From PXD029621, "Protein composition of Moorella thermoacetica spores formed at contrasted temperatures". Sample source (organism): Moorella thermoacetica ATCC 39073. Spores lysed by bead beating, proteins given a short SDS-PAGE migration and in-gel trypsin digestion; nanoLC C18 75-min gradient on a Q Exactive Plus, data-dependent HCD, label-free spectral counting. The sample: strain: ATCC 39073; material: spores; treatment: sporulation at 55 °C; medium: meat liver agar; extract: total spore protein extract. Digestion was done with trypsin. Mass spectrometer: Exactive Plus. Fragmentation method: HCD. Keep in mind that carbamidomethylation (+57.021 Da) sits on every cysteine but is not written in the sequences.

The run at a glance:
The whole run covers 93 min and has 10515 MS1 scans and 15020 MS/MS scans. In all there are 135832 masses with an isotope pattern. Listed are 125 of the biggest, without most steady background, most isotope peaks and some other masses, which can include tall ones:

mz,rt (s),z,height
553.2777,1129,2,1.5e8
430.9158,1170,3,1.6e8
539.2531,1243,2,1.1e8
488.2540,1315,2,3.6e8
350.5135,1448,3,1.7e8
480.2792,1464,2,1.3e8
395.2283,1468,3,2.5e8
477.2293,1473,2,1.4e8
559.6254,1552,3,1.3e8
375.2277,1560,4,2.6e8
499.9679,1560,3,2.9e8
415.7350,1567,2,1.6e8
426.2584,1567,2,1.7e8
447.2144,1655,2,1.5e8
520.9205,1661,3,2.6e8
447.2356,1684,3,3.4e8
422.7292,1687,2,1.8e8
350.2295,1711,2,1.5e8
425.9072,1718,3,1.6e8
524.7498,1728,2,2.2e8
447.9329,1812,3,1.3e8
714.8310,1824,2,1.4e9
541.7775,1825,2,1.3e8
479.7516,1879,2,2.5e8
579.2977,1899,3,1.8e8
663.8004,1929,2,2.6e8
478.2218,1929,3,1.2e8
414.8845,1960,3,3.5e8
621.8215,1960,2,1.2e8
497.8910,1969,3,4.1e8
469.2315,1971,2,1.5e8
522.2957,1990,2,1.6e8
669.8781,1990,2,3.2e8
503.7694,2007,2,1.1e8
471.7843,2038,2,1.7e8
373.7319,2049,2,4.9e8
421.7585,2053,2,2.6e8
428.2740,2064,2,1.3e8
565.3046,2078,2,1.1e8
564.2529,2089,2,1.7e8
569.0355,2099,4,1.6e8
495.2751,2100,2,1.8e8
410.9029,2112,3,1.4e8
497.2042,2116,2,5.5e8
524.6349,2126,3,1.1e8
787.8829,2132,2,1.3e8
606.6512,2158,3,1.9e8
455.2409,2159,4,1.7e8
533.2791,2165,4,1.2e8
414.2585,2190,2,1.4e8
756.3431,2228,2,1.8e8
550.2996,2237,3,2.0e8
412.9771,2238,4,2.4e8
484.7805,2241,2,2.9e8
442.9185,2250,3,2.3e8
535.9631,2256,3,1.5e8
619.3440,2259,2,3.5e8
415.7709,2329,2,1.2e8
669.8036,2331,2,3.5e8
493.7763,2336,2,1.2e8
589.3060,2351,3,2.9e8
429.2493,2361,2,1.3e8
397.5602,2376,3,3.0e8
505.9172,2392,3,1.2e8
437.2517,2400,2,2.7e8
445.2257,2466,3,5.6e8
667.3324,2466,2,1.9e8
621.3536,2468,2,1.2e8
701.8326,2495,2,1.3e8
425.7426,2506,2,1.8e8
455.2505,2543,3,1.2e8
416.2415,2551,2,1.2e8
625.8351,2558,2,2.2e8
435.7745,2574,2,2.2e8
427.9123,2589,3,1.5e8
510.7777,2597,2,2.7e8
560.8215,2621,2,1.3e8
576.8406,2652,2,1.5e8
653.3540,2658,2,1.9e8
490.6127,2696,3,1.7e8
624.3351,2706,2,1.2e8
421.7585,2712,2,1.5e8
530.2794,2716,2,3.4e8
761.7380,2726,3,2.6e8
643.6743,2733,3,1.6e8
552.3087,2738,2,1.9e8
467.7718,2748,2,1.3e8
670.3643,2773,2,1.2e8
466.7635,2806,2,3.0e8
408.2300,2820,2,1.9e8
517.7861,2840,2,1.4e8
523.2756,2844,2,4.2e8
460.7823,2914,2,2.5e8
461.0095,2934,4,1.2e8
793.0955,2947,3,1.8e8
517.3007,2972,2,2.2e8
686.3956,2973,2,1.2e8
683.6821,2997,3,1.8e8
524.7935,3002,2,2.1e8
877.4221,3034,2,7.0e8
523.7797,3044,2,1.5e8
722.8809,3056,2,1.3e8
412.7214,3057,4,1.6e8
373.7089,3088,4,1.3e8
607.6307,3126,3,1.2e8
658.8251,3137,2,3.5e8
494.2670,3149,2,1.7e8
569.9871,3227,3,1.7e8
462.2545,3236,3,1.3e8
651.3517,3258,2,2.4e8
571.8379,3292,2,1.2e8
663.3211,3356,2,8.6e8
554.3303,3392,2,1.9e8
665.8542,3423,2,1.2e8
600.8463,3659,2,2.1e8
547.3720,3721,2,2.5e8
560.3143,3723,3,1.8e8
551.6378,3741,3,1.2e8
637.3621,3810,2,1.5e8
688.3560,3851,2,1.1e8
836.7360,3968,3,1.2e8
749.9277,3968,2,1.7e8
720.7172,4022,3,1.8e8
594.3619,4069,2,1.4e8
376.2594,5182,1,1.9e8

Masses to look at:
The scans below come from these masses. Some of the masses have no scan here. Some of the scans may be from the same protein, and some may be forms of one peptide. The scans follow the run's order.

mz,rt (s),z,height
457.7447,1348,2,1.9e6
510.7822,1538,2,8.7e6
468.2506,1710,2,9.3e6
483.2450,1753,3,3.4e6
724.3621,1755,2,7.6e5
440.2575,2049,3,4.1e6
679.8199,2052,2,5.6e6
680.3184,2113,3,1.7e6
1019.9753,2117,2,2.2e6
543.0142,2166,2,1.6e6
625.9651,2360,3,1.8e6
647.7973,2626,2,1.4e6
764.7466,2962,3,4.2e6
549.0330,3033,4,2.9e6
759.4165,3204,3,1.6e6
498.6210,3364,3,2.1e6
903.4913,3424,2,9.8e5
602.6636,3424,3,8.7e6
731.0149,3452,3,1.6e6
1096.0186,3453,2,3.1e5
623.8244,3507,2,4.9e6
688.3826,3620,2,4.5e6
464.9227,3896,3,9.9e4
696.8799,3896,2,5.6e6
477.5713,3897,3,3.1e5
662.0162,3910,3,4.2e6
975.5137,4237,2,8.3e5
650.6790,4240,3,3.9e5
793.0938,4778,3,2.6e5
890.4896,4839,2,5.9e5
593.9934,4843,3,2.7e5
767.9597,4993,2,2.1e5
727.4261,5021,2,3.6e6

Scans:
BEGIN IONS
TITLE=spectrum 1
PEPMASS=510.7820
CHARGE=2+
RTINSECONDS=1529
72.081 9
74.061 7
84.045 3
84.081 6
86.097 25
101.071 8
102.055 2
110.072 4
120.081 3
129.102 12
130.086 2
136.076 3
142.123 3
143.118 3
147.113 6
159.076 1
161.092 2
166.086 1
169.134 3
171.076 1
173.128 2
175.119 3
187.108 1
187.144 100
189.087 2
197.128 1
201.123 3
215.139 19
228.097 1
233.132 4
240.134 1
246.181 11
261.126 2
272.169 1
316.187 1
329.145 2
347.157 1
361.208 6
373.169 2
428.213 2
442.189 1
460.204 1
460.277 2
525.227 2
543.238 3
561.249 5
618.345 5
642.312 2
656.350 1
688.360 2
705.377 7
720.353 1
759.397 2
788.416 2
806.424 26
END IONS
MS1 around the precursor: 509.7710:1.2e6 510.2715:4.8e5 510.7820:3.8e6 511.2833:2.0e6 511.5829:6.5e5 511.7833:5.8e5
Candidate: TITSGTVDVK
Confidence: secure
Protein: Proline--tRNA ligase (proS, Q2RJN1)
Peak annotations: immonium V = 72.081; a1 = 74.061; immonium K-NH3 = 84.081; immonium L/I = 86.097; y1-H2O = 129.102; y1-NH3 = 130.086; y1 = 147.113; GT internal = 159.076; TS-CO internal = 161.092; TS-H2O internal = 171.076; TV-CO internal = 173.128; a2 = 187.144; TS internal = 189.087; b2-H2O = 197.128; TV internal = 201.123; b2 = 215.139; y2 = 246.181; b3 = 316.187; TSGT internal = 347.157; y3 = 361.208; GTVD internal = 373.169; y4 = 460.277; y6 = 618.345; y7 = 705.377; y8-H2O = 788.416; y8 = 806.424

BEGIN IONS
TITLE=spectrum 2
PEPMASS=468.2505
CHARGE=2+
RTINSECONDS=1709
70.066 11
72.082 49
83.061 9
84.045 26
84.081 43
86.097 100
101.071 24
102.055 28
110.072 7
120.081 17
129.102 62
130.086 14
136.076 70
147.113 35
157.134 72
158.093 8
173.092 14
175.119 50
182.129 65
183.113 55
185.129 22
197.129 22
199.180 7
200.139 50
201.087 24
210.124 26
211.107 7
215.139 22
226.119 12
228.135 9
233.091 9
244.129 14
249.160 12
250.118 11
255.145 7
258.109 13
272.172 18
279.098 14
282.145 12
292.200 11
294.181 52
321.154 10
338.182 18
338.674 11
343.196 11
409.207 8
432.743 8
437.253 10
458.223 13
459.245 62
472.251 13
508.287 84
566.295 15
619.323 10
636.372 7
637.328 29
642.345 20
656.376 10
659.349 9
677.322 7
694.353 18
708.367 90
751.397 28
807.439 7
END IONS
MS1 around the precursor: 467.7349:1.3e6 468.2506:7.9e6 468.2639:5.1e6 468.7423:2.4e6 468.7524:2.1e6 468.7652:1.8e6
Candidate: QVAEGLYR
Confidence: secure
Protein: Proline--tRNA ligase (proS, Q2RJN1)
Peak annotations: immonium V = 72.082; immonium E-H2O = 84.045; immonium L/I = 86.097; a1 = 101.071; immonium E = 102.055; immonium Y = 136.076; y1-NH3 = 158.093; AE-CO internal = 173.092; y1 = 175.119; a2 = 200.139; AE internal = 201.087; b2-H2O = 210.124; b2-NH3 = 211.107; b2 = 228.135; AEG internal = 258.109; b3-NH3 = 282.145; y2-NH3 = 321.154; y2 = 338.182; prec-H2O++ = 459.245; y4 = 508.287; y5-H2O = 619.323; y5 = 637.328; y6 = 708.367; y7 = 807.439

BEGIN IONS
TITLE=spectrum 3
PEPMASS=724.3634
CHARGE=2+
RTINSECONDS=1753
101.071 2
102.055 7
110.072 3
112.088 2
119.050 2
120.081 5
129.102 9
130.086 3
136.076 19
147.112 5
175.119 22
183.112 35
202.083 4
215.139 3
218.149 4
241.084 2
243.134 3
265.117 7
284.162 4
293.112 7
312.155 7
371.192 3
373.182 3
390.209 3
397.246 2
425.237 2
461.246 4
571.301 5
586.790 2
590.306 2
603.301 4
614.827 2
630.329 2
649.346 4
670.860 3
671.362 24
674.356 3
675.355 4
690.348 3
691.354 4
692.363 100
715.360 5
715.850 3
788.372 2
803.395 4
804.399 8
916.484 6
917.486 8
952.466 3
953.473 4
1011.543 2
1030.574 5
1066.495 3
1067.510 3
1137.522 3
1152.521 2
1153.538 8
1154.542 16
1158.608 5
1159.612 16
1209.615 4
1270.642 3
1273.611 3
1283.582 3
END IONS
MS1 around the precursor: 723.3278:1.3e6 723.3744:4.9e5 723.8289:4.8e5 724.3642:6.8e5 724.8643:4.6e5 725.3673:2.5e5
Candidate: IEQIIREEM(+15.99)DR
Confidence: probable
Protein: Proline--tRNA ligase (proS, Q2RJN1)
Peak annotations: immonium Q = 101.071; immonium E = 102.055; immonium R-NH3 = 112.088; y1 = 175.119; a2 = 215.139; b2 = 243.134; b3 = 371.192; y3-CH4SO = 373.182; y9-CH4SO++ = 571.301; y9++ = 603.301; prec-CH4SO++ = 692.363; prec-H2O++ = 715.360; prec-NH3++ = 715.850; b8 = 1011.543; b10-CH4SO = 1209.615; y10-CH4SO = 1270.642; b10 = 1273.611

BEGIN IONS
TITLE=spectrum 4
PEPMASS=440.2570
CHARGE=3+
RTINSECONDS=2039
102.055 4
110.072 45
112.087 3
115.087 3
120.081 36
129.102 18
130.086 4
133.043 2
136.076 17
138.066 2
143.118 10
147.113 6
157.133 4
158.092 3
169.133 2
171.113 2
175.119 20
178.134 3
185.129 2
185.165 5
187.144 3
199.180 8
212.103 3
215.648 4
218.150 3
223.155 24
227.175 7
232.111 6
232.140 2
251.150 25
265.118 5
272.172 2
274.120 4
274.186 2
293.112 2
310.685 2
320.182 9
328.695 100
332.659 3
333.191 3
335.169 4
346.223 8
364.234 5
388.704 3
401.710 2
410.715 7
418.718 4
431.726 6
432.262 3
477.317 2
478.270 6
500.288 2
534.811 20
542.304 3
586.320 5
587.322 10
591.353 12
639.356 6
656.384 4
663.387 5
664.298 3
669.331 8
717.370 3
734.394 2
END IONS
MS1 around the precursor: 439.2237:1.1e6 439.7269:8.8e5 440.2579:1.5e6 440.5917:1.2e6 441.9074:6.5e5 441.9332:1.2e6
Candidate: HLLLADPERVR
Confidence: secure
Protein: Proline--tRNA ligase (proS, Q2RJN1)
Peak annotations: immonium E = 102.055; immonium H = 110.072; immonium R-NH3 = 112.087; LA-CO internal = 157.133; y1-NH3 = 158.092; y1 = 175.119; LA internal = 185.129; LL-CO internal = 199.180; y3++ = 215.648; a2 = 223.155; LL internal = 227.175; b2 = 251.150; y2 = 274.186; y5-NH3++ = 320.182; y5++ = 328.695; b3-H2O = 346.223; b3 = 364.234; b4 = 477.317; y8++ = 478.270; y9++ = 534.811; y4-NH3 = 542.304; y10++ = 591.353; y5-NH3 = 639.356; y5 = 656.384; b6 = 663.387

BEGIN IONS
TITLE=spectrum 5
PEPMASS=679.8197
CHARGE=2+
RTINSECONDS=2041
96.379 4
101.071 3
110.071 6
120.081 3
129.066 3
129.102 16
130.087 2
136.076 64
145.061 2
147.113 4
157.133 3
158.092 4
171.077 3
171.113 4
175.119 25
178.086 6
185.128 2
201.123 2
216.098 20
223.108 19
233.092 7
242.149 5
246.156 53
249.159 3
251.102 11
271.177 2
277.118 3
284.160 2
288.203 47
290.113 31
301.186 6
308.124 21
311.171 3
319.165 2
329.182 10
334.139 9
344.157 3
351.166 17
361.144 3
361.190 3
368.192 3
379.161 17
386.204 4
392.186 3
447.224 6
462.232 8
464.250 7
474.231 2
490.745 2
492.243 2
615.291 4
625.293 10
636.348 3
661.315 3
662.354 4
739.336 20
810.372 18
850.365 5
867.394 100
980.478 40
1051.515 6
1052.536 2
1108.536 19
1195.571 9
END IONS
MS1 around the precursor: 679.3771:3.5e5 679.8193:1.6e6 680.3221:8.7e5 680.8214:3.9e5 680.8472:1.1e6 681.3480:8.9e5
Candidate: YSGALGANYTDAR
Confidence: secure
Protein: Proline--tRNA ligase (proS, Q2RJN1)
Peak annotations: GA-CO internal = 101.071; GA internal = 129.066; immonium Y = 136.076; SG internal = 145.061; AL-CO internal = 157.133; y1-NH3 = 158.092; LG internal = 171.113; y1 = 175.119; AL internal = 185.128; SGA internal = 216.098; a2 = 223.108; b2-H2O = 233.092; GAL internal = 242.149; y2 = 246.156; b2 = 251.102; b3-H2O = 290.113; b3 = 308.124; SGAL internal = 329.182; y3-NH3 = 344.157; a4 = 351.166; b4 = 379.161; y4 = 462.232; a5 = 464.250; b5-H2O = 474.231; y9++ = 490.745; b5 = 492.243; y5 = 625.293; y6 = 739.336; y7 = 810.372; y8-NH3 = 850.365; y8 = 867.394; y9 = 980.478; y10 = 1051.515; y11 = 1108.536; y12 = 1195.571

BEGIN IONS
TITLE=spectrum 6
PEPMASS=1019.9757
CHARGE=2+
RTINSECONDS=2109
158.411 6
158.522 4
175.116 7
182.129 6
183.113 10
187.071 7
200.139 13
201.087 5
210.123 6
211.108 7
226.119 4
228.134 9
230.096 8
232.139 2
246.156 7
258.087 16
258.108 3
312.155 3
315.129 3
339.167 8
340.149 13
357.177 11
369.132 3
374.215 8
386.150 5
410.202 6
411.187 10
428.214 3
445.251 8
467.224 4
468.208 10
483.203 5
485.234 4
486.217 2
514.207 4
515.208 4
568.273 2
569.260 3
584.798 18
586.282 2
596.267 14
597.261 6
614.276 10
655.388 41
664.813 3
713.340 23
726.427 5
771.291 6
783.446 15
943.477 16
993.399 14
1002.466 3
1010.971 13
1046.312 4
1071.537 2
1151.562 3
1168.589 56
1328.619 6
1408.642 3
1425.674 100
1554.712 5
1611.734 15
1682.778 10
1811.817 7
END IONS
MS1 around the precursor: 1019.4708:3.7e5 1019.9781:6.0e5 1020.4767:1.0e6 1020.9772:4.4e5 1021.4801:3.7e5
Candidate: QVEAGEPCPQCGAPLAQAR
Confidence: secure
Protein: Proline--tRNA ligase (proS, Q2RJN1)
Peak annotations: y1 = 175.116; GE internal = 187.071; a2 = 200.139; EA internal = 201.087; b2-H2O = 210.123; b2-NH3 = 211.108; PQ internal = 226.119; b2 = 228.134; y2 = 246.156; EAG internal = 258.108; b3-H2O = 339.167; b3-NH3 = 340.149; b3 = 357.177; y3 = 374.215; CPQ internal = 386.150; b4-H2O = 410.202; b4-NH3 = 411.187; b4 = 428.214; y4 = 445.251; b5-H2O = 467.224; b5-NH3 = 468.208; PCPQ internal = 483.203; b5 = 485.234; PQCGA internal = 514.207; y11++ = 584.798; a6 = 586.282; b6-H2O = 596.267; b6 = 614.276; y6 = 655.388; y12++ = 664.813; y13++ = 713.340; y7 = 726.427; y8 = 783.446; y9 = 943.477; prec-H2O++ = 1010.971; y10 = 1071.537; y11-NH3 = 1151.562; y11 = 1168.589; y12 = 1328.619; y13-NH3 = 1408.642; y13 = 1425.674; y14 = 1554.712; y15 = 1611.734; y16 = 1682.778; y17 = 1811.817

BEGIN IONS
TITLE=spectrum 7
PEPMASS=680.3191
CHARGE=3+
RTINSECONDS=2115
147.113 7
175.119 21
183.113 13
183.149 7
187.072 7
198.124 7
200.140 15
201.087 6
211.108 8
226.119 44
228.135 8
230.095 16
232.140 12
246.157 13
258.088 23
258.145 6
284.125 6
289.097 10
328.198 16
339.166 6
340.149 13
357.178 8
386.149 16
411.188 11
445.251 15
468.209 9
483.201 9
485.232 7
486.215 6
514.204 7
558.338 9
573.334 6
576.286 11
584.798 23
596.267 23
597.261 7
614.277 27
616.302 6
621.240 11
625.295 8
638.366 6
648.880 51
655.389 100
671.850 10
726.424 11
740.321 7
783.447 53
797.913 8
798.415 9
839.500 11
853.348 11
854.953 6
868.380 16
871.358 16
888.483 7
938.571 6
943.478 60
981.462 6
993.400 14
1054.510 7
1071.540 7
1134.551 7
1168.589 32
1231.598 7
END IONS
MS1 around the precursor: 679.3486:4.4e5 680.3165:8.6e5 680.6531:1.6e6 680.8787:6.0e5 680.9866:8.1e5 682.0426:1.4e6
Same neutral mass as scan 6, at another charge and at about the same time. The peaks in common include that scan's y4, y6, y7, y8, y9, y10, y11 and y11++.
Candidate: QVEAGEPCPQCGAPLAQAR
Confidence: secure
Protein: Proline--tRNA ligase (proS, Q2RJN1)
Peak annotations: y1 = 175.119; GE internal = 187.072; PQ-CO internal = 198.124; a2 = 200.140; EA internal = 201.087; b2-NH3 = 211.108; PQ internal = 226.119; b2 = 228.135; PC-CO internal = 230.095; y2 = 246.157; PC internal = 258.088; GEP internal = 284.125; QC internal = 289.097; y6++ = 328.198; b3-H2O = 339.166; b3-NH3 = 340.149; b3 = 357.178; CPQ internal = 386.149; b4-NH3 = 411.188; y4 = 445.251; b5-NH3 = 468.209; PCPQ internal = 483.201; b5 = 485.232; PQCGA internal = 514.204; y5 = 558.338; y11-NH3++ = 576.286; y11++ = 584.798; b6-H2O = 596.267; b6 = 614.277; y6-NH3 = 638.366; y6 = 655.389; y7 = 726.424; y8 = 783.447; b8-H2O = 853.348; b8 = 871.358; y9 = 943.478; y10-NH3 = 1054.510; y10 = 1071.540; y11 = 1168.589

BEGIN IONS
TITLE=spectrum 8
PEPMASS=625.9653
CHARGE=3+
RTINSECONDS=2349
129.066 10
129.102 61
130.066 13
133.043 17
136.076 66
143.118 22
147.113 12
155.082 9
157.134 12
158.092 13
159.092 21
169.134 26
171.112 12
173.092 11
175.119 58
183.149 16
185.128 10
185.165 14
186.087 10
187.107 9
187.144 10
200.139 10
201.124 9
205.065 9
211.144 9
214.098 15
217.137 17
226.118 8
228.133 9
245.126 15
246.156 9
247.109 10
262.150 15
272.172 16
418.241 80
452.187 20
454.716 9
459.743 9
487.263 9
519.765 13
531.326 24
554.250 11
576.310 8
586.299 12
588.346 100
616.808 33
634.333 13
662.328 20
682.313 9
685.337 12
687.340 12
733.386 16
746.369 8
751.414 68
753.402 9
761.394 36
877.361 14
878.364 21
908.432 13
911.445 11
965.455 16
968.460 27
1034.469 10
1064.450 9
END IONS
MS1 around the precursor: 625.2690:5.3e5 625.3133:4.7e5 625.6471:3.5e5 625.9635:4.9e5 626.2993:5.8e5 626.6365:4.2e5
Candidate: GQEHPIVM(+15.99)GCYGIGVSR
Confidence: secure
Protein: Proline--tRNA ligase (proS, Q2RJN1)
Peak annotations: immonium C(cam) = 133.043; immonium Y = 136.076; GI-CO internal = 143.118; a2 = 158.092; GI internal = 171.112; y1 = 175.119; PI-CO internal = 183.149; b2 = 186.087; VS internal = 187.107; M(+15.99)G internal = 205.065; PI internal = 211.144; GIG internal = 228.133; y2-NH3 = 245.126; VM(+15.99) internal = 247.109; y2 = 262.150; y4 = 418.241; b4 = 452.187; b8++ = 454.716; y5 = 531.326; y6 = 588.346; a6 = 634.333; b6 = 662.328; y7-H2O = 733.386; y7 = 751.414; b7 = 761.394; b8 = 908.432; y8 = 911.445; b9 = 965.455; y9 = 968.460

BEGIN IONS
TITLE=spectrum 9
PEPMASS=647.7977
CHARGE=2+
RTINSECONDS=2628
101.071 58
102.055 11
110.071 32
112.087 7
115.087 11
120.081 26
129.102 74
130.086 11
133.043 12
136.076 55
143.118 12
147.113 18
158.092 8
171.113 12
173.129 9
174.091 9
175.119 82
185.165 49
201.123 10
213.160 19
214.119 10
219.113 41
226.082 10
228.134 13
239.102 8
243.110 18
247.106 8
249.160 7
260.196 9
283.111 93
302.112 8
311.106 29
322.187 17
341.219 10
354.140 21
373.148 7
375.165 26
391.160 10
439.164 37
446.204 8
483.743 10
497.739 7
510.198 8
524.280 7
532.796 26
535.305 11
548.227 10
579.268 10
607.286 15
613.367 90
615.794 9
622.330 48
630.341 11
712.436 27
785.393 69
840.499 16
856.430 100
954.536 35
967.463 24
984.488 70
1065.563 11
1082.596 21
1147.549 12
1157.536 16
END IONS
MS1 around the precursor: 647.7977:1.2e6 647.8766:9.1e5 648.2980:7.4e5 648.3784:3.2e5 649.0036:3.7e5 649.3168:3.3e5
Candidate: M(+15.99)YQAYSNVFR
Confidence: secure
Protein: Proline--tRNA ligase (proS, Q2RJN1)
Peak annotations: immonium Q = 101.071; immonium R-NH3 = 112.087; immonium F = 120.081; immonium Y = 136.076; y1-NH3 = 158.092; y1 = 175.119; NV internal = 214.119; b2-CH4SO = 247.106; a2 = 283.111; b2 = 311.106; y2 = 322.187; b3-CH4SO = 375.165; b3 = 439.164; b4-CH4SO = 446.204; y8-H2O++ = 483.743; b4 = 510.198; prec-CH4SO++ = 615.794; y5 = 622.330; y6 = 785.393; y7 = 856.430; y8-NH3 = 967.463; y8 = 984.488; y9 = 1147.549
Another precursor seems to contribute: IVQNQVPEVLR, charge 2, m/z 647.88; its peaks: b2 = 213.160; b3 = 341.219; y5 = 613.367; y6 = 712.436; y8 = 954.536; y9 = 1082.596

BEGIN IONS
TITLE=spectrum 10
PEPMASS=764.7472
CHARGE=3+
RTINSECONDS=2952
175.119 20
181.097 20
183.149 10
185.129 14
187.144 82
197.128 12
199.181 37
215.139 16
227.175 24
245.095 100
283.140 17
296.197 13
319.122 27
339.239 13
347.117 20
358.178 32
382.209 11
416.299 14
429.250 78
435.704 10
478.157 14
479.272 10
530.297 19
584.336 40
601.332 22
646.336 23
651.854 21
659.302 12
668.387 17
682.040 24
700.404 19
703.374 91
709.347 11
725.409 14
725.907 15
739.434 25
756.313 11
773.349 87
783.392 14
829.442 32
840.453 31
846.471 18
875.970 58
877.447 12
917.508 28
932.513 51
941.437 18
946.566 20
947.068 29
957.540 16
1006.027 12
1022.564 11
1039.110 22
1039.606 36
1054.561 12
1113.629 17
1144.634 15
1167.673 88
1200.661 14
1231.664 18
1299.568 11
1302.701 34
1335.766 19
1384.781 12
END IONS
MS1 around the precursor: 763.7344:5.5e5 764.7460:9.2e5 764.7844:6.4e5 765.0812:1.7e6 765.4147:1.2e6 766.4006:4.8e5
Candidate: ALPM(+15.99)IATENPAPLKEVATPGQK
Confidence: secure
Protein: Proline--tRNA ligase (proS, Q2RJN1)
Peak annotations: b2 = 185.129; NPA internal = 283.140; PLK internal = 339.239; LPM(+15.99) internal = 358.178; y4 = 429.250; y9++ = 479.272; y5 = 530.297; y11++ = 584.336; y6 = 601.332; y13++ = 668.387; y7 = 700.404; y20+++ = 703.374; y14++ = 725.409; y14++ M+1 = 725.907; y8 = 829.442; y16++ = 840.453; y17++ = 875.970; y9 = 957.540; y19++ = 1006.027; y20-CH4SO++ = 1022.564; y20++ = 1054.561; y11 = 1167.673; y13 = 1335.766

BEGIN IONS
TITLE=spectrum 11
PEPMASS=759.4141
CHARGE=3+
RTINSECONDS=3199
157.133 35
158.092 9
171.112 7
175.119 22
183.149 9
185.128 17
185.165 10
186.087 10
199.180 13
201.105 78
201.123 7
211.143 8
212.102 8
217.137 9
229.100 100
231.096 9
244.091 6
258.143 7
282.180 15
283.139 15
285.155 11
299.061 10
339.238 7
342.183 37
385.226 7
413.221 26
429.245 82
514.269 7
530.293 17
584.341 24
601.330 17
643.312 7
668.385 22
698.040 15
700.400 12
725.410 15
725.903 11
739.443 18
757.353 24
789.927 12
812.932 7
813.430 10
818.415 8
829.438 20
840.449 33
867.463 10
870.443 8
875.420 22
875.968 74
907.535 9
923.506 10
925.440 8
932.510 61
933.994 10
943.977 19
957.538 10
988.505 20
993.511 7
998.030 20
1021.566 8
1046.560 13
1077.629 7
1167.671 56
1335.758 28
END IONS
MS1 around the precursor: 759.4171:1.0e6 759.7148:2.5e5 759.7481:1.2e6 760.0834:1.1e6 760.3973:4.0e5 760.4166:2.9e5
Against scan 10, the neutral mass is about 16.00 Da lighter. Recurring here: that scan's y9, y11, y11++, y13, y13++, y14++, y16++ and y17++. Moved by the same mass, divided by the ion's charge: that scan's y19++ to 998.030, y20++ to 1046.560, y20+++ to 698.040.
Candidate: ALPMIATENPAPLKEVATPGQK
Confidence: secure
Protein: Proline--tRNA ligase (proS, Q2RJN1)
Peak annotations: a2 = 157.133; GQ-CO internal = 158.092; VA internal = 171.112; LP-CO internal = 183.149; b2 = 185.128; GQ internal = 186.087; PM-CO internal = 201.105; LP internal = 211.143; NP internal = 212.102; PM internal = 229.100; TE internal = 231.096; EN internal = 244.091; y2-NH3 = 258.143; b3 = 282.180; NPA internal = 283.139; PLK internal = 339.238; LPM internal = 342.183; a4 = 385.226; b4 = 413.221; y4 = 429.245; PMIAT internal = 514.269; y5 = 530.293; y11++ = 584.341; y6 = 601.330; PMIATE internal = 643.312; y13++ = 668.385; y20+++ = 698.040; y7 = 700.400; y14++ = 725.410; y15++ = 789.927; y8 = 829.438; y16++ = 840.449; y17-NH3++ = 867.463; y17++ = 875.968; y18-H2O++ = 923.506; y18++ = 932.510; y9 = 957.538; y19++ = 998.030; y20++ = 1046.560; y11 = 1167.671; y13 = 1335.758

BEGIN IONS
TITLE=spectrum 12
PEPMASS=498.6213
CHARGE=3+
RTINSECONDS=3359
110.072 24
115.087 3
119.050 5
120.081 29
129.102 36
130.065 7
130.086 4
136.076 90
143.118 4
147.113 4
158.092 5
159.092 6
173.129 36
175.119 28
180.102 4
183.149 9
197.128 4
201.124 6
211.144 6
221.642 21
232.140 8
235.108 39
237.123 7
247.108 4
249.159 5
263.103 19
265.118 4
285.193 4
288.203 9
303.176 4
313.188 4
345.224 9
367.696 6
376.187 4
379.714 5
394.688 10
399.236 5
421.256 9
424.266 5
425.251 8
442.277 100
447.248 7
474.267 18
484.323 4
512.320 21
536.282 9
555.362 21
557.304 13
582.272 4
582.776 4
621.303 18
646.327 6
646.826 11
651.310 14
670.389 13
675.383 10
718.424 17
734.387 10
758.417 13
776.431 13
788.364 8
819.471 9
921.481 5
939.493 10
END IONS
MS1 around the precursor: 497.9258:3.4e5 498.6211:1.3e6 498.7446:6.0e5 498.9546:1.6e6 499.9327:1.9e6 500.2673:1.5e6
Candidate: KAAAGIYTYLPLGR
Confidence: secure
Protein: Proline--tRNA ligase (proS, Q2RJN1)
Peak annotations: immonium Y = 136.076; y1-NH3 = 158.092; y1 = 175.119; LP-CO internal = 183.149; LP internal = 211.144; y4++ = 221.642; y2 = 232.140; YT-CO internal = 237.123; YT-H2O internal = 247.108; YT internal = 265.118; AAGI internal = 313.188; y3 = 345.224; b8-H2O++ = 379.714; b5 = 399.236; y4-H2O = 424.266; y4-NH3 = 425.251; y4 = 442.277; a6 = 484.323; b6 = 512.320; y5 = 555.362; b7 = 675.383; y6 = 718.424; b8-H2O = 758.417; b8 = 776.431; y7 = 819.471; b9-H2O = 921.481; b9 = 939.493
Another precursor seems to contribute: SLKDFLHDDFVR, charge 3, m/z 497.93; its peaks: b2 = 201.124; y3 = 421.256; y4 = 536.282; y5 = 651.310; y6 = 788.364

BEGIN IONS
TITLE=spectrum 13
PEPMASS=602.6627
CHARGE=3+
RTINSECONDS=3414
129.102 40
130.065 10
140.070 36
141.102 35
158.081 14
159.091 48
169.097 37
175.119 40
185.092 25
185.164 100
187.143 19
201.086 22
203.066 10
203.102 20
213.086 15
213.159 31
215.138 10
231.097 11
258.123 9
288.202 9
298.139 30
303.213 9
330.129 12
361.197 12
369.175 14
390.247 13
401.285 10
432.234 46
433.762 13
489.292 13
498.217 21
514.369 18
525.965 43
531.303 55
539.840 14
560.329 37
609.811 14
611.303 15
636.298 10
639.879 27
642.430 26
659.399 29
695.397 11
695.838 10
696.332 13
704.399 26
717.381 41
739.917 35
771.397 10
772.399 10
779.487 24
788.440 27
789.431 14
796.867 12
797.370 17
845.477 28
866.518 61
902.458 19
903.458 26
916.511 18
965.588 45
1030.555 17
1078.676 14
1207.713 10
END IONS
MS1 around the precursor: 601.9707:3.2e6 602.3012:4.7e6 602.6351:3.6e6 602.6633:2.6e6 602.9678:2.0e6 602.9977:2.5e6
Candidate: ETPAEAEIVSHQLLLR
Confidence: secure
Protein: Proline--tRNA ligase (proS, Q2RJN1)
Peak annotations: y1 = 175.119; a2 = 203.102; b2-H2O = 213.086; b2 = 231.097; y2 = 288.202; PAE internal = 298.139; EAE internal = 330.129; PAEA internal = 369.175; y6++ = 390.247; y3 = 401.285; y7++ = 433.762; PAEAE internal = 498.217; y4 = 514.369; y14+++ = 525.965; y9++ = 539.840; PAEAEI internal = 611.303; y11++ = 639.879; y5 = 642.430; y12-H2O++ = 695.397; y12++ = 704.399; y13++ = 739.917; y6 = 779.487; y14++ = 788.440; y7 = 866.518; y8 = 965.588; y9 = 1078.676; y10 = 1207.713

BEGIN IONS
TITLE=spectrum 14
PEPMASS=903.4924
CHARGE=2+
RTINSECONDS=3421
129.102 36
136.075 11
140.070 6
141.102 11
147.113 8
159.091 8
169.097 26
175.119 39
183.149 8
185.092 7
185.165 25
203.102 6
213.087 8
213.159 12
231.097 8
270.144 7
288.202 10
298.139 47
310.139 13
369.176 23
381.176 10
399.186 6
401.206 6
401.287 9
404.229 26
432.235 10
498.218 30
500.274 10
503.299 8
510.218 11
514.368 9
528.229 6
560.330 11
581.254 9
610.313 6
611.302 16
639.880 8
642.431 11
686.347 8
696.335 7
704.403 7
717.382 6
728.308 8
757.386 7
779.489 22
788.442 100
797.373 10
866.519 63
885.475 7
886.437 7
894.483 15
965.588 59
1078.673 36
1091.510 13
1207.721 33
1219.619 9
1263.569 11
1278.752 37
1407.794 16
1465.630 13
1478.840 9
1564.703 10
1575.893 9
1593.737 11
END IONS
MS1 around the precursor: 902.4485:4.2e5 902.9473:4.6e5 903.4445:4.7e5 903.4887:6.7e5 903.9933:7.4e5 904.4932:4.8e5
The same neutral mass as scan 13, at another charge and at about the same time. The peaks in common include scan 13's y6, y7, y8, y9, y10, y11++, y12++ and y14++.
Candidate: ETPAEAEIVSHQLLLR
Confidence: secure
Protein: Proline--tRNA ligase (proS, Q2RJN1)
Peak annotations: PA-CO internal = 141.102; PA internal = 169.097; y1 = 175.119; IV-CO internal = 185.165; a2 = 203.102; b2-H2O = 213.087; IV internal = 213.159; b2 = 231.097; TPA internal = 270.144; y2 = 288.202; PAE internal = 298.139; b3-H2O = 310.139; PAEA internal = 369.176; b4-H2O = 381.176; b4 = 399.186; y3 = 401.287; PAEAE internal = 498.218; b5-H2O = 510.218; y4 = 514.368; b5 = 528.229; b6-H2O = 581.254; PAEAEI internal = 611.302; y11++ = 639.880; y5 = 642.431; y12++ = 704.403; b7 = 728.308; y6 = 779.489; y14++ = 788.442; y7 = 866.519; prec-H2O++ = 894.483; y8 = 965.588; y9 = 1078.673; y10 = 1207.721; y11 = 1278.752; y12 = 1407.794; y13 = 1478.840; y14 = 1575.893

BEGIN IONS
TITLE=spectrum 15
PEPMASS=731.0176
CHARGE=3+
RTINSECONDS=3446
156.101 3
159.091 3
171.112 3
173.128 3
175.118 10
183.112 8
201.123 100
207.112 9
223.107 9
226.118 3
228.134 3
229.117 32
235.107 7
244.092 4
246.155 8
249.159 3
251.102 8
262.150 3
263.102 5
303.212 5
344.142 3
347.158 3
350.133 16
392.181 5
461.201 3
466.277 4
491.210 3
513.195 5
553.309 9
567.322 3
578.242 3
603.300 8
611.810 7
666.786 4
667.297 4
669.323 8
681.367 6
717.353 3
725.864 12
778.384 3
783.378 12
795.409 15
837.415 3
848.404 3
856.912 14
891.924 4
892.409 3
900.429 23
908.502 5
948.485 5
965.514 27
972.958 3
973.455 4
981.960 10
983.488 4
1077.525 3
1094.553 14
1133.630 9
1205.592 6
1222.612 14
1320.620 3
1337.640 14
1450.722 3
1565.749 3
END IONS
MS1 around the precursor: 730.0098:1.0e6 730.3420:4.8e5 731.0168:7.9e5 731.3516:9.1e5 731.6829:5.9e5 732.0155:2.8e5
Candidate: DLYSFDLDQEGLNQSYRK
Confidence: secure
Protein: Proline--tRNA ligase (proS, Q2RJN1)
Peak annotations: GL internal = 171.112; a2 = 201.123; SF-CO internal = 207.112; YS-CO internal = 223.107; LN internal = 228.134; b2 = 229.117; SF internal = 235.107; DQ internal = 244.092; YS internal = 251.102; FD internal = 263.102; y2 = 303.212; DLD internal = 344.142; SFD internal = 350.133; b3 = 392.181; b4-H2O = 461.201; y3 = 466.277; FDLD internal = 491.210; YSFD internal = 513.195; y4 = 553.309; y10-NH3++ = 603.300; y10++ = 611.810; y11++ = 669.323; y5 = 681.367; y12-NH3++ = 717.353; y12++ = 725.864; y6-NH3 = 778.384; y13++ = 783.378; y6 = 795.409; y14-NH3++ = 848.404; y14++ = 856.912; y15-NH3++ = 891.924; y15++ = 900.429; y8-NH3 = 948.485; y8 = 965.514; y16-H2O++ = 972.958; y16-NH3++ = 973.455; y16++ = 981.960; y9-NH3 = 1077.525; y9 = 1094.553; y10-NH3 = 1205.592; y10 = 1222.612; y11-NH3 = 1320.620; y11 = 1337.640; y12 = 1450.722; y13 = 1565.749

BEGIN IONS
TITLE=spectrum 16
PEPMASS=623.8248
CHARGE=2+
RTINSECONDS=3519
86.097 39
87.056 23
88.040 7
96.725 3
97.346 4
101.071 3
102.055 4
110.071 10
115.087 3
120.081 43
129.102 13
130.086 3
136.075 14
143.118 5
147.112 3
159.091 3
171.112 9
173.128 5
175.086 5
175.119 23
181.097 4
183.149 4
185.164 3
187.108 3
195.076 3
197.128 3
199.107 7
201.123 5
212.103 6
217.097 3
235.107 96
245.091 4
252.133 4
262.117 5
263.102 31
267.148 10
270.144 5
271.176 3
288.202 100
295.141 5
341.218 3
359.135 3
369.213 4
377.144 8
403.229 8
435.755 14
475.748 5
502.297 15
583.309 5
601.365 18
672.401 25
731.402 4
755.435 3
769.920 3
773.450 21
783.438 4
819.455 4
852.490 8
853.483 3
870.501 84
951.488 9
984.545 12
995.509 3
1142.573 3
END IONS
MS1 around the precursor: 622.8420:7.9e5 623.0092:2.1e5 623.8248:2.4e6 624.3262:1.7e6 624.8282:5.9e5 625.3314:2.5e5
Candidate: DFNPTAVVDIR
Confidence: secure
Protein: Proline--tRNA ligase (proS, Q2RJN1)
Peak annotations: immonium L/I = 86.097; immonium N = 87.056; a1 = 88.040; immonium F = 120.081; AV-CO internal = 143.118; AV internal = 171.112; y1 = 175.119; PT-H2O internal = 181.097; PT internal = 199.107; NP internal = 212.103; a2 = 235.107; b2-H2O = 245.091; PTA-H2O internal = 252.133; FN internal = 262.117; b2 = 263.102; PTA internal = 270.144; y2-NH3 = 271.176; y2 = 288.202; b3-H2O = 359.135; PTAV internal = 369.213; b3 = 377.144; y3 = 403.229; y8++ = 435.755; y4 = 502.297; PTAVVD internal = 583.309; y5 = 601.365; y6 = 672.401; y7-H2O = 755.435; y7 = 773.450; y8-H2O = 852.490; y8-NH3 = 853.483; y8 = 870.501; y9 = 984.545

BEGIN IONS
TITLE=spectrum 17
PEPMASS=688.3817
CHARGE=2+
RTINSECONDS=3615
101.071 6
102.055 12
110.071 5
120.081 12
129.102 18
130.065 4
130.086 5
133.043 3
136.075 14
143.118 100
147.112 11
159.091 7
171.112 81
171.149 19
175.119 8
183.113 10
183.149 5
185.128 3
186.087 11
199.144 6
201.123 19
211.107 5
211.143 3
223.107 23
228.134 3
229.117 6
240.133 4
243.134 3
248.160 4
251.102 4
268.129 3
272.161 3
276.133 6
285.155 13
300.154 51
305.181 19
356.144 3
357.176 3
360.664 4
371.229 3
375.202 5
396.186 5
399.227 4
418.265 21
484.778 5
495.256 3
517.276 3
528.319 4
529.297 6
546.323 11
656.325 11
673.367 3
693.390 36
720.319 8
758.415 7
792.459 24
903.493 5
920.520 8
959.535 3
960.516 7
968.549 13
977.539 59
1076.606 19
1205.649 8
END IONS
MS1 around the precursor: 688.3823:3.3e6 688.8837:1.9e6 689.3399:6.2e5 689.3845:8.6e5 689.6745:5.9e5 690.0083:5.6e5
Candidate: GIEVGQVFQLGTK
Confidence: secure
Protein: Proline--tRNA ligase (proS, Q2RJN1)
Peak annotations: immonium Q = 101.071; immonium E = 102.055; immonium F = 120.081; y1-H2O = 129.102; y1-NH3 = 130.086; a2 = 143.118; y1 = 147.112; b2 = 171.112; GQ internal = 186.087; EV-CO internal = 201.123; EV-H2O internal = 211.107; QV internal = 228.134; EV internal = 229.117; IE internal = 243.134; y2 = 248.160; a3 = 272.161; FQ internal = 276.133; VGQ internal = 285.155; b3 = 300.154; y3 = 305.181; a4 = 371.229; QVF internal = 375.202; b4 = 399.227; y4 = 418.265; y5-NH3 = 529.297; y5 = 546.323; y6 = 693.390; y7 = 792.459; y8-NH3 = 903.493; y8 = 920.520; y9-H2O = 959.535; y9-NH3 = 960.516; y9 = 977.539; y10 = 1076.606; y11 = 1205.649

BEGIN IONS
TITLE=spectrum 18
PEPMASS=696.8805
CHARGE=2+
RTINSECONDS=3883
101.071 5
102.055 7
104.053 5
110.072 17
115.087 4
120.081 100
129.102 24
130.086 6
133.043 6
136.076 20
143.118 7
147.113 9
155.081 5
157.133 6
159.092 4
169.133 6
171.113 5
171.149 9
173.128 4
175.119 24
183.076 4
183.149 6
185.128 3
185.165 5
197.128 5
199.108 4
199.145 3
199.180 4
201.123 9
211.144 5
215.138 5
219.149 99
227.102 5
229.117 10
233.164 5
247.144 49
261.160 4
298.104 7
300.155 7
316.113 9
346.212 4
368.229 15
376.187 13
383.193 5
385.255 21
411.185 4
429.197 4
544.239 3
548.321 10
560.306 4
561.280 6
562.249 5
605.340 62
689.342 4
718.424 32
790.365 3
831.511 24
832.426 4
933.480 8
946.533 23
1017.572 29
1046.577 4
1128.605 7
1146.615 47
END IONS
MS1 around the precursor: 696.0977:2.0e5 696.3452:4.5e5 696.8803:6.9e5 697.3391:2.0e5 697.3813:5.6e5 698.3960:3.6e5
Candidate: FVEADLIGYPLR
Confidence: secure
Protein: Proline--tRNA ligase (proS, Q2RJN1)
Peak annotations: immonium E = 102.055; immonium F = 120.081; immonium Y = 136.076; IG-CO internal = 143.118; IG internal = 171.113; y1 = 175.119; PL-CO internal = 183.149; VE-CO internal = 201.123; PL internal = 211.144; a2 = 219.149; VE internal = 229.117; b2 = 247.144; EAD-H2O internal = 298.104; VEA internal = 300.155; EAD internal = 316.113; y3-NH3 = 368.229; b3 = 376.187; y3 = 385.255; EADL internal = 429.197; b5-H2O = 544.239; y4 = 548.321; b5 = 562.249; y5 = 605.340; y6 = 718.424; y7 = 831.511; y8 = 946.533; y9 = 1017.572; y10-H2O = 1128.605; y10 = 1146.615

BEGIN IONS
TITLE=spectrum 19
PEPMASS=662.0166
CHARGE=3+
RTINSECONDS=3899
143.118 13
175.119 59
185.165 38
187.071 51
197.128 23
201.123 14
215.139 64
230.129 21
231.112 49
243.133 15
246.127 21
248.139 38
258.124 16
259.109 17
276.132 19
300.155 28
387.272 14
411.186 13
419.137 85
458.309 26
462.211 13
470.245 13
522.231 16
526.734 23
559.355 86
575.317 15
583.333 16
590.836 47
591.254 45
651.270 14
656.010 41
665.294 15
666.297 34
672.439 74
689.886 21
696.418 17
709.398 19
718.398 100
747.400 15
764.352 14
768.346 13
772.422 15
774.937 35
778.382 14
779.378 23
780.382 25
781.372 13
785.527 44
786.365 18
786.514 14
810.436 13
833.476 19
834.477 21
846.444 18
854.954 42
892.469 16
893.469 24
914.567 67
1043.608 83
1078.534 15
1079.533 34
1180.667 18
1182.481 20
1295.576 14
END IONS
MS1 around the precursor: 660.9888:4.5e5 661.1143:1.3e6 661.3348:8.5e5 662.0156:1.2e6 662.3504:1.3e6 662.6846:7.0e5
Candidate: QFCLGPTHEEIITALVR
Confidence: secure
Protein: Proline--tRNA ligase (proS, Q2RJN1)
Peak annotations: y1 = 175.119; IT-H2O internal = 197.128; IT internal = 215.139; EI internal = 243.133; a2 = 248.139; b2-H2O = 258.124; b2-NH3 = 259.109; b2 = 276.132; y3 = 387.272; b3-NH3 = 419.137; y4 = 458.309; b8-H2O++ = 462.211; b9-H2O++ = 526.734; y5 = 559.355; y10++ = 590.836; b10-H2O++ = 591.254; prec-H2O+++ = 656.010; y6 = 672.439; y12++ = 689.886; y13-H2O++ = 709.398; y13++ = 718.398; y14++ = 774.937; y7 = 785.527; b7-H2O = 786.365; y15-NH3++ = 846.444; y15++ = 854.954; y8 = 914.567; y9 = 1043.608; y10 = 1180.667; b10-NH3 = 1182.481; b11-NH3 = 1295.576

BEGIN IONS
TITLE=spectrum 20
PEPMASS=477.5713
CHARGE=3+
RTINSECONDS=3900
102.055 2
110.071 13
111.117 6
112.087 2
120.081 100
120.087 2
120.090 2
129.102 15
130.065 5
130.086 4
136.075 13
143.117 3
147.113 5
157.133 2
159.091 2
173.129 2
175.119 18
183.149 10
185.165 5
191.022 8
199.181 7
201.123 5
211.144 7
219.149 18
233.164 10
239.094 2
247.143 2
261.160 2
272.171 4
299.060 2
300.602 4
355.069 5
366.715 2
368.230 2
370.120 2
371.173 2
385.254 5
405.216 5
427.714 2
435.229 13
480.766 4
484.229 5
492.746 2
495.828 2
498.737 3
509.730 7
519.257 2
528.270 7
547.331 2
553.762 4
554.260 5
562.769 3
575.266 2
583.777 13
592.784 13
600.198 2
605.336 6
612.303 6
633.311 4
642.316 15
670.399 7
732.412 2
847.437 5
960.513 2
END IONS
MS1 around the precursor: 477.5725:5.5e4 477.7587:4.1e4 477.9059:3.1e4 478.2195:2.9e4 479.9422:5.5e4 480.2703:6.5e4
Against scan 18, the neutral mass is about 37.95 Da heavier. Recurring here: scan 18's b2, y1, y3 and y5. Shifted by that mass: that scan's b5 to 600.198.
Candidate: FVEADLIGYPLR with a calcium ion in place of two protons (+37.947 Da) (unlocalised)
Confidence: probable
Protein: Proline--tRNA ligase (proS, Q2RJN1)
Peak annotations: immonium E = 102.055; immonium R-NH3 = 112.087; immonium F = 120.081; immonium Y = 136.075; y1 = 175.119; PL-CO internal = 183.149; PL internal = 211.144; a2 = 219.149; b2 = 247.143; y3-NH3 = 368.230; y3 = 385.254; y8-NH3++ = 484.229; y8++ = 492.746; y9-H2O++ = 519.257; y9++ = 528.270; y10-H2O++ = 583.777; y10++ = 592.784; b5 = 600.198; y5 = 605.336; y11-H2O++ = 633.311; y11++ = 642.316

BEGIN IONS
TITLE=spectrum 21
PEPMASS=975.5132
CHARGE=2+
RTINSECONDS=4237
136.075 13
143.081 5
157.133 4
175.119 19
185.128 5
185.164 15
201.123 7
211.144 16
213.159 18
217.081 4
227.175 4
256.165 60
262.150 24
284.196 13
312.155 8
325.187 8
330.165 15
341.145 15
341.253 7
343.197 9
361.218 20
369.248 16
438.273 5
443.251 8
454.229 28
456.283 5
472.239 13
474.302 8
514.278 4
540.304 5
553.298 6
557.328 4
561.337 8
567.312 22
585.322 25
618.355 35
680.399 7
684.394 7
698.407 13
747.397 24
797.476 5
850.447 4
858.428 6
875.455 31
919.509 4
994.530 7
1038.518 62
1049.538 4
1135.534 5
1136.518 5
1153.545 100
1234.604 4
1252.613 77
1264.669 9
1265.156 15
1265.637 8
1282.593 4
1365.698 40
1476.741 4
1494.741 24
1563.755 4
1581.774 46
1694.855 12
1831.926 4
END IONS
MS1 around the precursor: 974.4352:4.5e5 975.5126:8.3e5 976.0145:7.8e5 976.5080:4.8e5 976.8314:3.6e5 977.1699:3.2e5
Candidate: AAILSELVDYQEGSIVSR
Confidence: secure
Protein: Cupin region (Moth_2019, Q2RGX4)
Peak annotations: immonium Y = 136.075; b2 = 143.081; AI-CO internal = 157.133; y1 = 175.119; AI internal = 185.128; LV-CO internal = 185.164; LS internal = 201.123; LV internal = 213.159; SE internal = 217.081; IL internal = 227.175; b3 = 256.165; y2 = 262.150; LSE-H2O internal = 312.155; LSE internal = 330.165; a4 = 341.253; y3 = 361.218; b4 = 369.248; b5-H2O = 438.273; ILSE internal = 443.251; b5 = 456.283; y4 = 474.302; a6 = 557.328; y5 = 561.337; b6-H2O = 567.312; b6 = 585.322; y6 = 618.355; b7-H2O = 680.399; b7 = 698.407; y7 = 747.397; b8 = 797.476; y8-NH3 = 858.428; y8 = 875.455; y9 = 1038.518; y10-H2O = 1135.534; y10-NH3 = 1136.518; y10 = 1153.545; y11-H2O = 1234.604; y11 = 1252.613; y12 = 1365.698; y13 = 1494.741; y14-H2O = 1563.755; y14 = 1581.774; y15 = 1694.855

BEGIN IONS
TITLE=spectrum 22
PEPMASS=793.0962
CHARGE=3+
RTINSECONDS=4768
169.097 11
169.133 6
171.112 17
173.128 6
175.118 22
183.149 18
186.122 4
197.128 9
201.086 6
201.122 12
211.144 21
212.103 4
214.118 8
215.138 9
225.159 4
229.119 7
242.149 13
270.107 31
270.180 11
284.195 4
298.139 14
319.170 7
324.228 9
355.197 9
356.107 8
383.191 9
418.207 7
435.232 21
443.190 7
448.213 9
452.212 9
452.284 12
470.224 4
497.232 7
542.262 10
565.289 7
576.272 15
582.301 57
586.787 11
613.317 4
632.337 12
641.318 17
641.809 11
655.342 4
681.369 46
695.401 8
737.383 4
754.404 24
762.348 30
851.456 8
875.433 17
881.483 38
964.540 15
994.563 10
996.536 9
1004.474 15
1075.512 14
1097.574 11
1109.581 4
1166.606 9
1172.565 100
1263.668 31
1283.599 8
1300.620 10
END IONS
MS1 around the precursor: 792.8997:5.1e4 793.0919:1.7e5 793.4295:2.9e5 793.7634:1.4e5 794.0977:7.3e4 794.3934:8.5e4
Candidate: AGGQEVVLPIIQPAELWQESGR
Confidence: probable
Protein: Proline--tRNA ligase (proS, Q2RJN1)
Peak annotations: y1 = 175.118; PAE internal = 298.139; y3 = 319.170; LPI internal = 324.228; b5 = 443.190; y4 = 448.213; PIIQ internal = 452.284; b6 = 542.262; y5 = 576.272; y10++ = 586.787; b7 = 641.318; y11-H2O++ = 641.809; b8-NH3 = 737.383; b8 = 754.404; y6 = 762.348; b9 = 851.456; y7 = 875.433; b10 = 964.540; y8 = 1004.474; y9 = 1075.512; y10 = 1172.565; y11-NH3 = 1283.599; y11 = 1300.620

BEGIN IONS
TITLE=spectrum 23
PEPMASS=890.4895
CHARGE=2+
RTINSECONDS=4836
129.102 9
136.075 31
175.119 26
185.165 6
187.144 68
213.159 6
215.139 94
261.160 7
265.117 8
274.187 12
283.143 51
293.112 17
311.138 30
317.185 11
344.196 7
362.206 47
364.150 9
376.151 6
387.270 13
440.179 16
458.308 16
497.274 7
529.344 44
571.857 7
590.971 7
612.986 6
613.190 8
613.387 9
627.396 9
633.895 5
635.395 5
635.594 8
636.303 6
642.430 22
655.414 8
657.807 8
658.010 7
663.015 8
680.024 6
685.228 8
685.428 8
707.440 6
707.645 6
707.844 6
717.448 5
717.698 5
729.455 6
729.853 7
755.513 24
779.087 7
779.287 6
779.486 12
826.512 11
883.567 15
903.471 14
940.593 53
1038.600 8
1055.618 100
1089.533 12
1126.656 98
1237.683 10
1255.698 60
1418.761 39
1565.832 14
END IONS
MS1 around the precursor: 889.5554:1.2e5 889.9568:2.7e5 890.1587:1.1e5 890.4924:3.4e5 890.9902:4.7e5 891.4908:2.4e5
Candidate: TLFYEADGQLIAALVR
Confidence: secure
Protein: Proline--tRNA ligase (proS, Q2RJN1)
Peak annotations: immonium Y = 136.075; y1 = 175.119; LV-CO internal = 185.165; a2 = 187.144; LV internal = 213.159; b2 = 215.139; LF internal = 261.160; YE-CO internal = 265.117; y2 = 274.187; FY-CO internal = 283.143; YE internal = 293.112; FY internal = 311.138; b3-H2O = 344.196; b3 = 362.206; YEA internal = 364.150; y3 = 387.270; FYE internal = 440.179; y4 = 458.308; y5 = 529.344; b5-H2O = 636.303; y6 = 642.430; y7 = 755.513; y8 = 883.567; y9 = 940.593; y10-NH3 = 1038.600; y10 = 1055.618; y11 = 1126.656; y12-H2O = 1237.683; y12 = 1255.698; y13 = 1418.761; y14 = 1565.832

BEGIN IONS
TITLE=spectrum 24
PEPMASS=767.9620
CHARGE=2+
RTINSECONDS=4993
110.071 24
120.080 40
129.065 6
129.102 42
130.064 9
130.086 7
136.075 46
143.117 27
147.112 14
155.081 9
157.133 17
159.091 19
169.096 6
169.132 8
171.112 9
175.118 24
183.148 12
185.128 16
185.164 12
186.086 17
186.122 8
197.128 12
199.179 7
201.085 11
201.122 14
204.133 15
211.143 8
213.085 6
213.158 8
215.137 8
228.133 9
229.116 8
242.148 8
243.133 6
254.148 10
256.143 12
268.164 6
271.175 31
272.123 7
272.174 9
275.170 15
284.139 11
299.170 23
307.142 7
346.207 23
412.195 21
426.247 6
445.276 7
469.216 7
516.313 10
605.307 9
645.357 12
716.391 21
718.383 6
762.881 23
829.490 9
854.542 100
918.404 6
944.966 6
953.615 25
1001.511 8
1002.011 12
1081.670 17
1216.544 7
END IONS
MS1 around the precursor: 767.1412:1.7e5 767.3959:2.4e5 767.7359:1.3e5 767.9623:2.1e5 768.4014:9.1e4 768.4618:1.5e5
Candidate: LGPWQVPALLAITR
Confidence: probable
Protein: Cobalt ABC transporter CbiQ, permease subunit (Moth_1862, Q2RHC7)
Peak annotations: a2 = 143.117; immonium W = 159.091; b2 = 171.112; y1 = 175.118; b3 = 268.164; PWQ internal = 412.195; GPWQ internal = 469.216; y8 = 854.542; y9 = 953.615; y10 = 1081.670
Another precursor seems to contribute: GAGIIDGSREEMLAAIAEAVAAGK, charge 3, m/z 767.40; its peaks: b2 = 129.065; y1 = 147.112; b3 = 186.086; y2 = 204.133; y3 = 275.170; b4 = 299.170; y4 = 346.207; y5 = 445.276; y6 = 516.313; y7 = 645.357; y8 = 716.391

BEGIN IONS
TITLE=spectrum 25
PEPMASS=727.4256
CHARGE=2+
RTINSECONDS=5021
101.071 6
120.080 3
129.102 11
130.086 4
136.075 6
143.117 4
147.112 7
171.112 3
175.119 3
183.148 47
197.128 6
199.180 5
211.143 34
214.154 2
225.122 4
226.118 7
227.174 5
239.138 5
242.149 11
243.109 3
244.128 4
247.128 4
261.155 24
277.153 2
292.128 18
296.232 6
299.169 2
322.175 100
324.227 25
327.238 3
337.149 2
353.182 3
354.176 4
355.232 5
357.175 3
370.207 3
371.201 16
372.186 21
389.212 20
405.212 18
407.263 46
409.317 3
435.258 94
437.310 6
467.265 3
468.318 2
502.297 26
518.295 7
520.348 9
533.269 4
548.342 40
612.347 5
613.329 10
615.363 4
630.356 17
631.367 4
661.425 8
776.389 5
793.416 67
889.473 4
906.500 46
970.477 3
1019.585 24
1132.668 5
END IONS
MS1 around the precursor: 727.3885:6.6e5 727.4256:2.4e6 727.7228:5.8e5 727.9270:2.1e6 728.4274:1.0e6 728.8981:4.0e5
Candidate: (-17.03)-QLPLLLYQIQNK
Confidence: secure
Protein: Proline--tRNA ligase (proS, Q2RJN1)
Peak annotations: immonium Q = 101.071; y1-H2O = 129.102; y1-NH3 = 130.086; immonium Y = 136.075; y1 = 147.112; LP-CO internal = 183.148; a2 = 197.128; LL-CO internal = 199.180; LP internal = 211.143; QI-CO internal = 214.154; b2 = 225.122; LL internal = 227.174; QI internal = 242.149; QN internal = 243.109; y2-NH3 = 244.128; y2 = 261.155; LY internal = 277.153; YQ internal = 292.128; b3 = 322.175; LPL internal = 324.227; QIQ internal = 370.207; y3-H2O = 371.201; y3-NH3 = 372.186; y3 = 389.212; LYQ internal = 405.212; a4 = 407.263; b4 = 435.258; LPLL internal = 437.310; y4 = 502.297; LLYQ internal = 518.295; a5 = 520.348; YQIQ internal = 533.269; b5 = 548.342; y5-NH3 = 613.329; y10++ = 615.363; y5 = 630.356; b6 = 661.425; y6-NH3 = 776.389; y6 = 793.416; y7-NH3 = 889.473; y7 = 906.500; y8 = 1019.585; y9 = 1132.668

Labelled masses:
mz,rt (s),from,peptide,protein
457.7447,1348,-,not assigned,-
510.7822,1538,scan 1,TITSGTVDVK,proS
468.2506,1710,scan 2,QVAEGLYR,proS
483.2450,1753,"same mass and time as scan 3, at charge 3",IEQIIREEM(+15.99)DR,proS
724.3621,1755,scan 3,IEQIIREEM(+15.99)DR,proS
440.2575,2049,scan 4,HLLLADPERVR,proS
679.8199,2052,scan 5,YSGALGANYTDAR,proS
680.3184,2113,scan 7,QVEAGEPCPQCGAPLAQAR,proS
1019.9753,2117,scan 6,QVEAGEPCPQCGAPLAQAR,proS
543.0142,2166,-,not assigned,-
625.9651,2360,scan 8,GQEHPIVM(+15.99)GCYGIGVSR,proS
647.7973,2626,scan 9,M(+15.99)YQAYSNVFR,proS
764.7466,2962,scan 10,ALPM(+15.99)IATENPAPLKEVATPGQK,proS
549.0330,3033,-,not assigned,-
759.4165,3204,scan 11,ALPMIATENPAPLKEVATPGQK,proS
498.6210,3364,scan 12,KAAAGIYTYLPLGR,proS
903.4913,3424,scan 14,ETPAEAEIVSHQLLLR,proS
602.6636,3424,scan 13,ETPAEAEIVSHQLLLR,proS
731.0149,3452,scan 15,DLYSFDLDQEGLNQSYRK,proS
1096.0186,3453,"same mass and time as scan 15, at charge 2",DLYSFDLDQEGLNQSYRK,proS
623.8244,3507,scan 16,DFNPTAVVDIR,proS
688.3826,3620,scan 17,GIEVGQVFQLGTK,proS
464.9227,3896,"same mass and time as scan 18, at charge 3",FVEADLIGYPLR,proS
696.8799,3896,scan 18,FVEADLIGYPLR,proS
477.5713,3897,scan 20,"FVEADLIGYPLR plus a calcium ion in place of two protons (+37.947 Da), site not determined",proS
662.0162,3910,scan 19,QFCLGPTHEEIITALVR,proS
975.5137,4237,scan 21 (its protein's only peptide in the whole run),AAILSELVDYQEGSIVSR,Cupin region (Q2RGX4) (rests on one peptide)
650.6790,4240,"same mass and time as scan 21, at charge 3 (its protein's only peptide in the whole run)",AAILSELVDYQEGSIVSR,Cupin region (Q2RGX4) (rests on one peptide)
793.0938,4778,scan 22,AGGQEVVLPIIQPAELWQESGR,proS
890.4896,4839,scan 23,TLFYEADGQLIAALVR,proS
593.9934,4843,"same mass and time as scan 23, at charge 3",TLFYEADGQLIAALVR,proS
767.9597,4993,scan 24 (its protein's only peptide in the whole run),LGPWQVPALLAITR,"Cobalt ABC transporter CbiQ, permease subunit (Q2RHC7) (rests on one peptide)"
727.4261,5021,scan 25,(-17.03)-QLPLLLYQIQNK,proS

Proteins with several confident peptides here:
- Scans 1, 2, 3, 4, 5, 6, 7, 8, 9, 10, 11, 12, 13, 14, 15, 16, 17, 18, 19, 20, 22, 23 and 25: 19 peptides of Proline--tRNA ligase (proS, Q2RJN1). These scans cover residues 13-28, 34-47, 53-85, 103-119, 127-138, 159-186, 240-261, 280-295, 313-323, 374-446, 486-493, 515-526 and 533-542 of its 573 residues.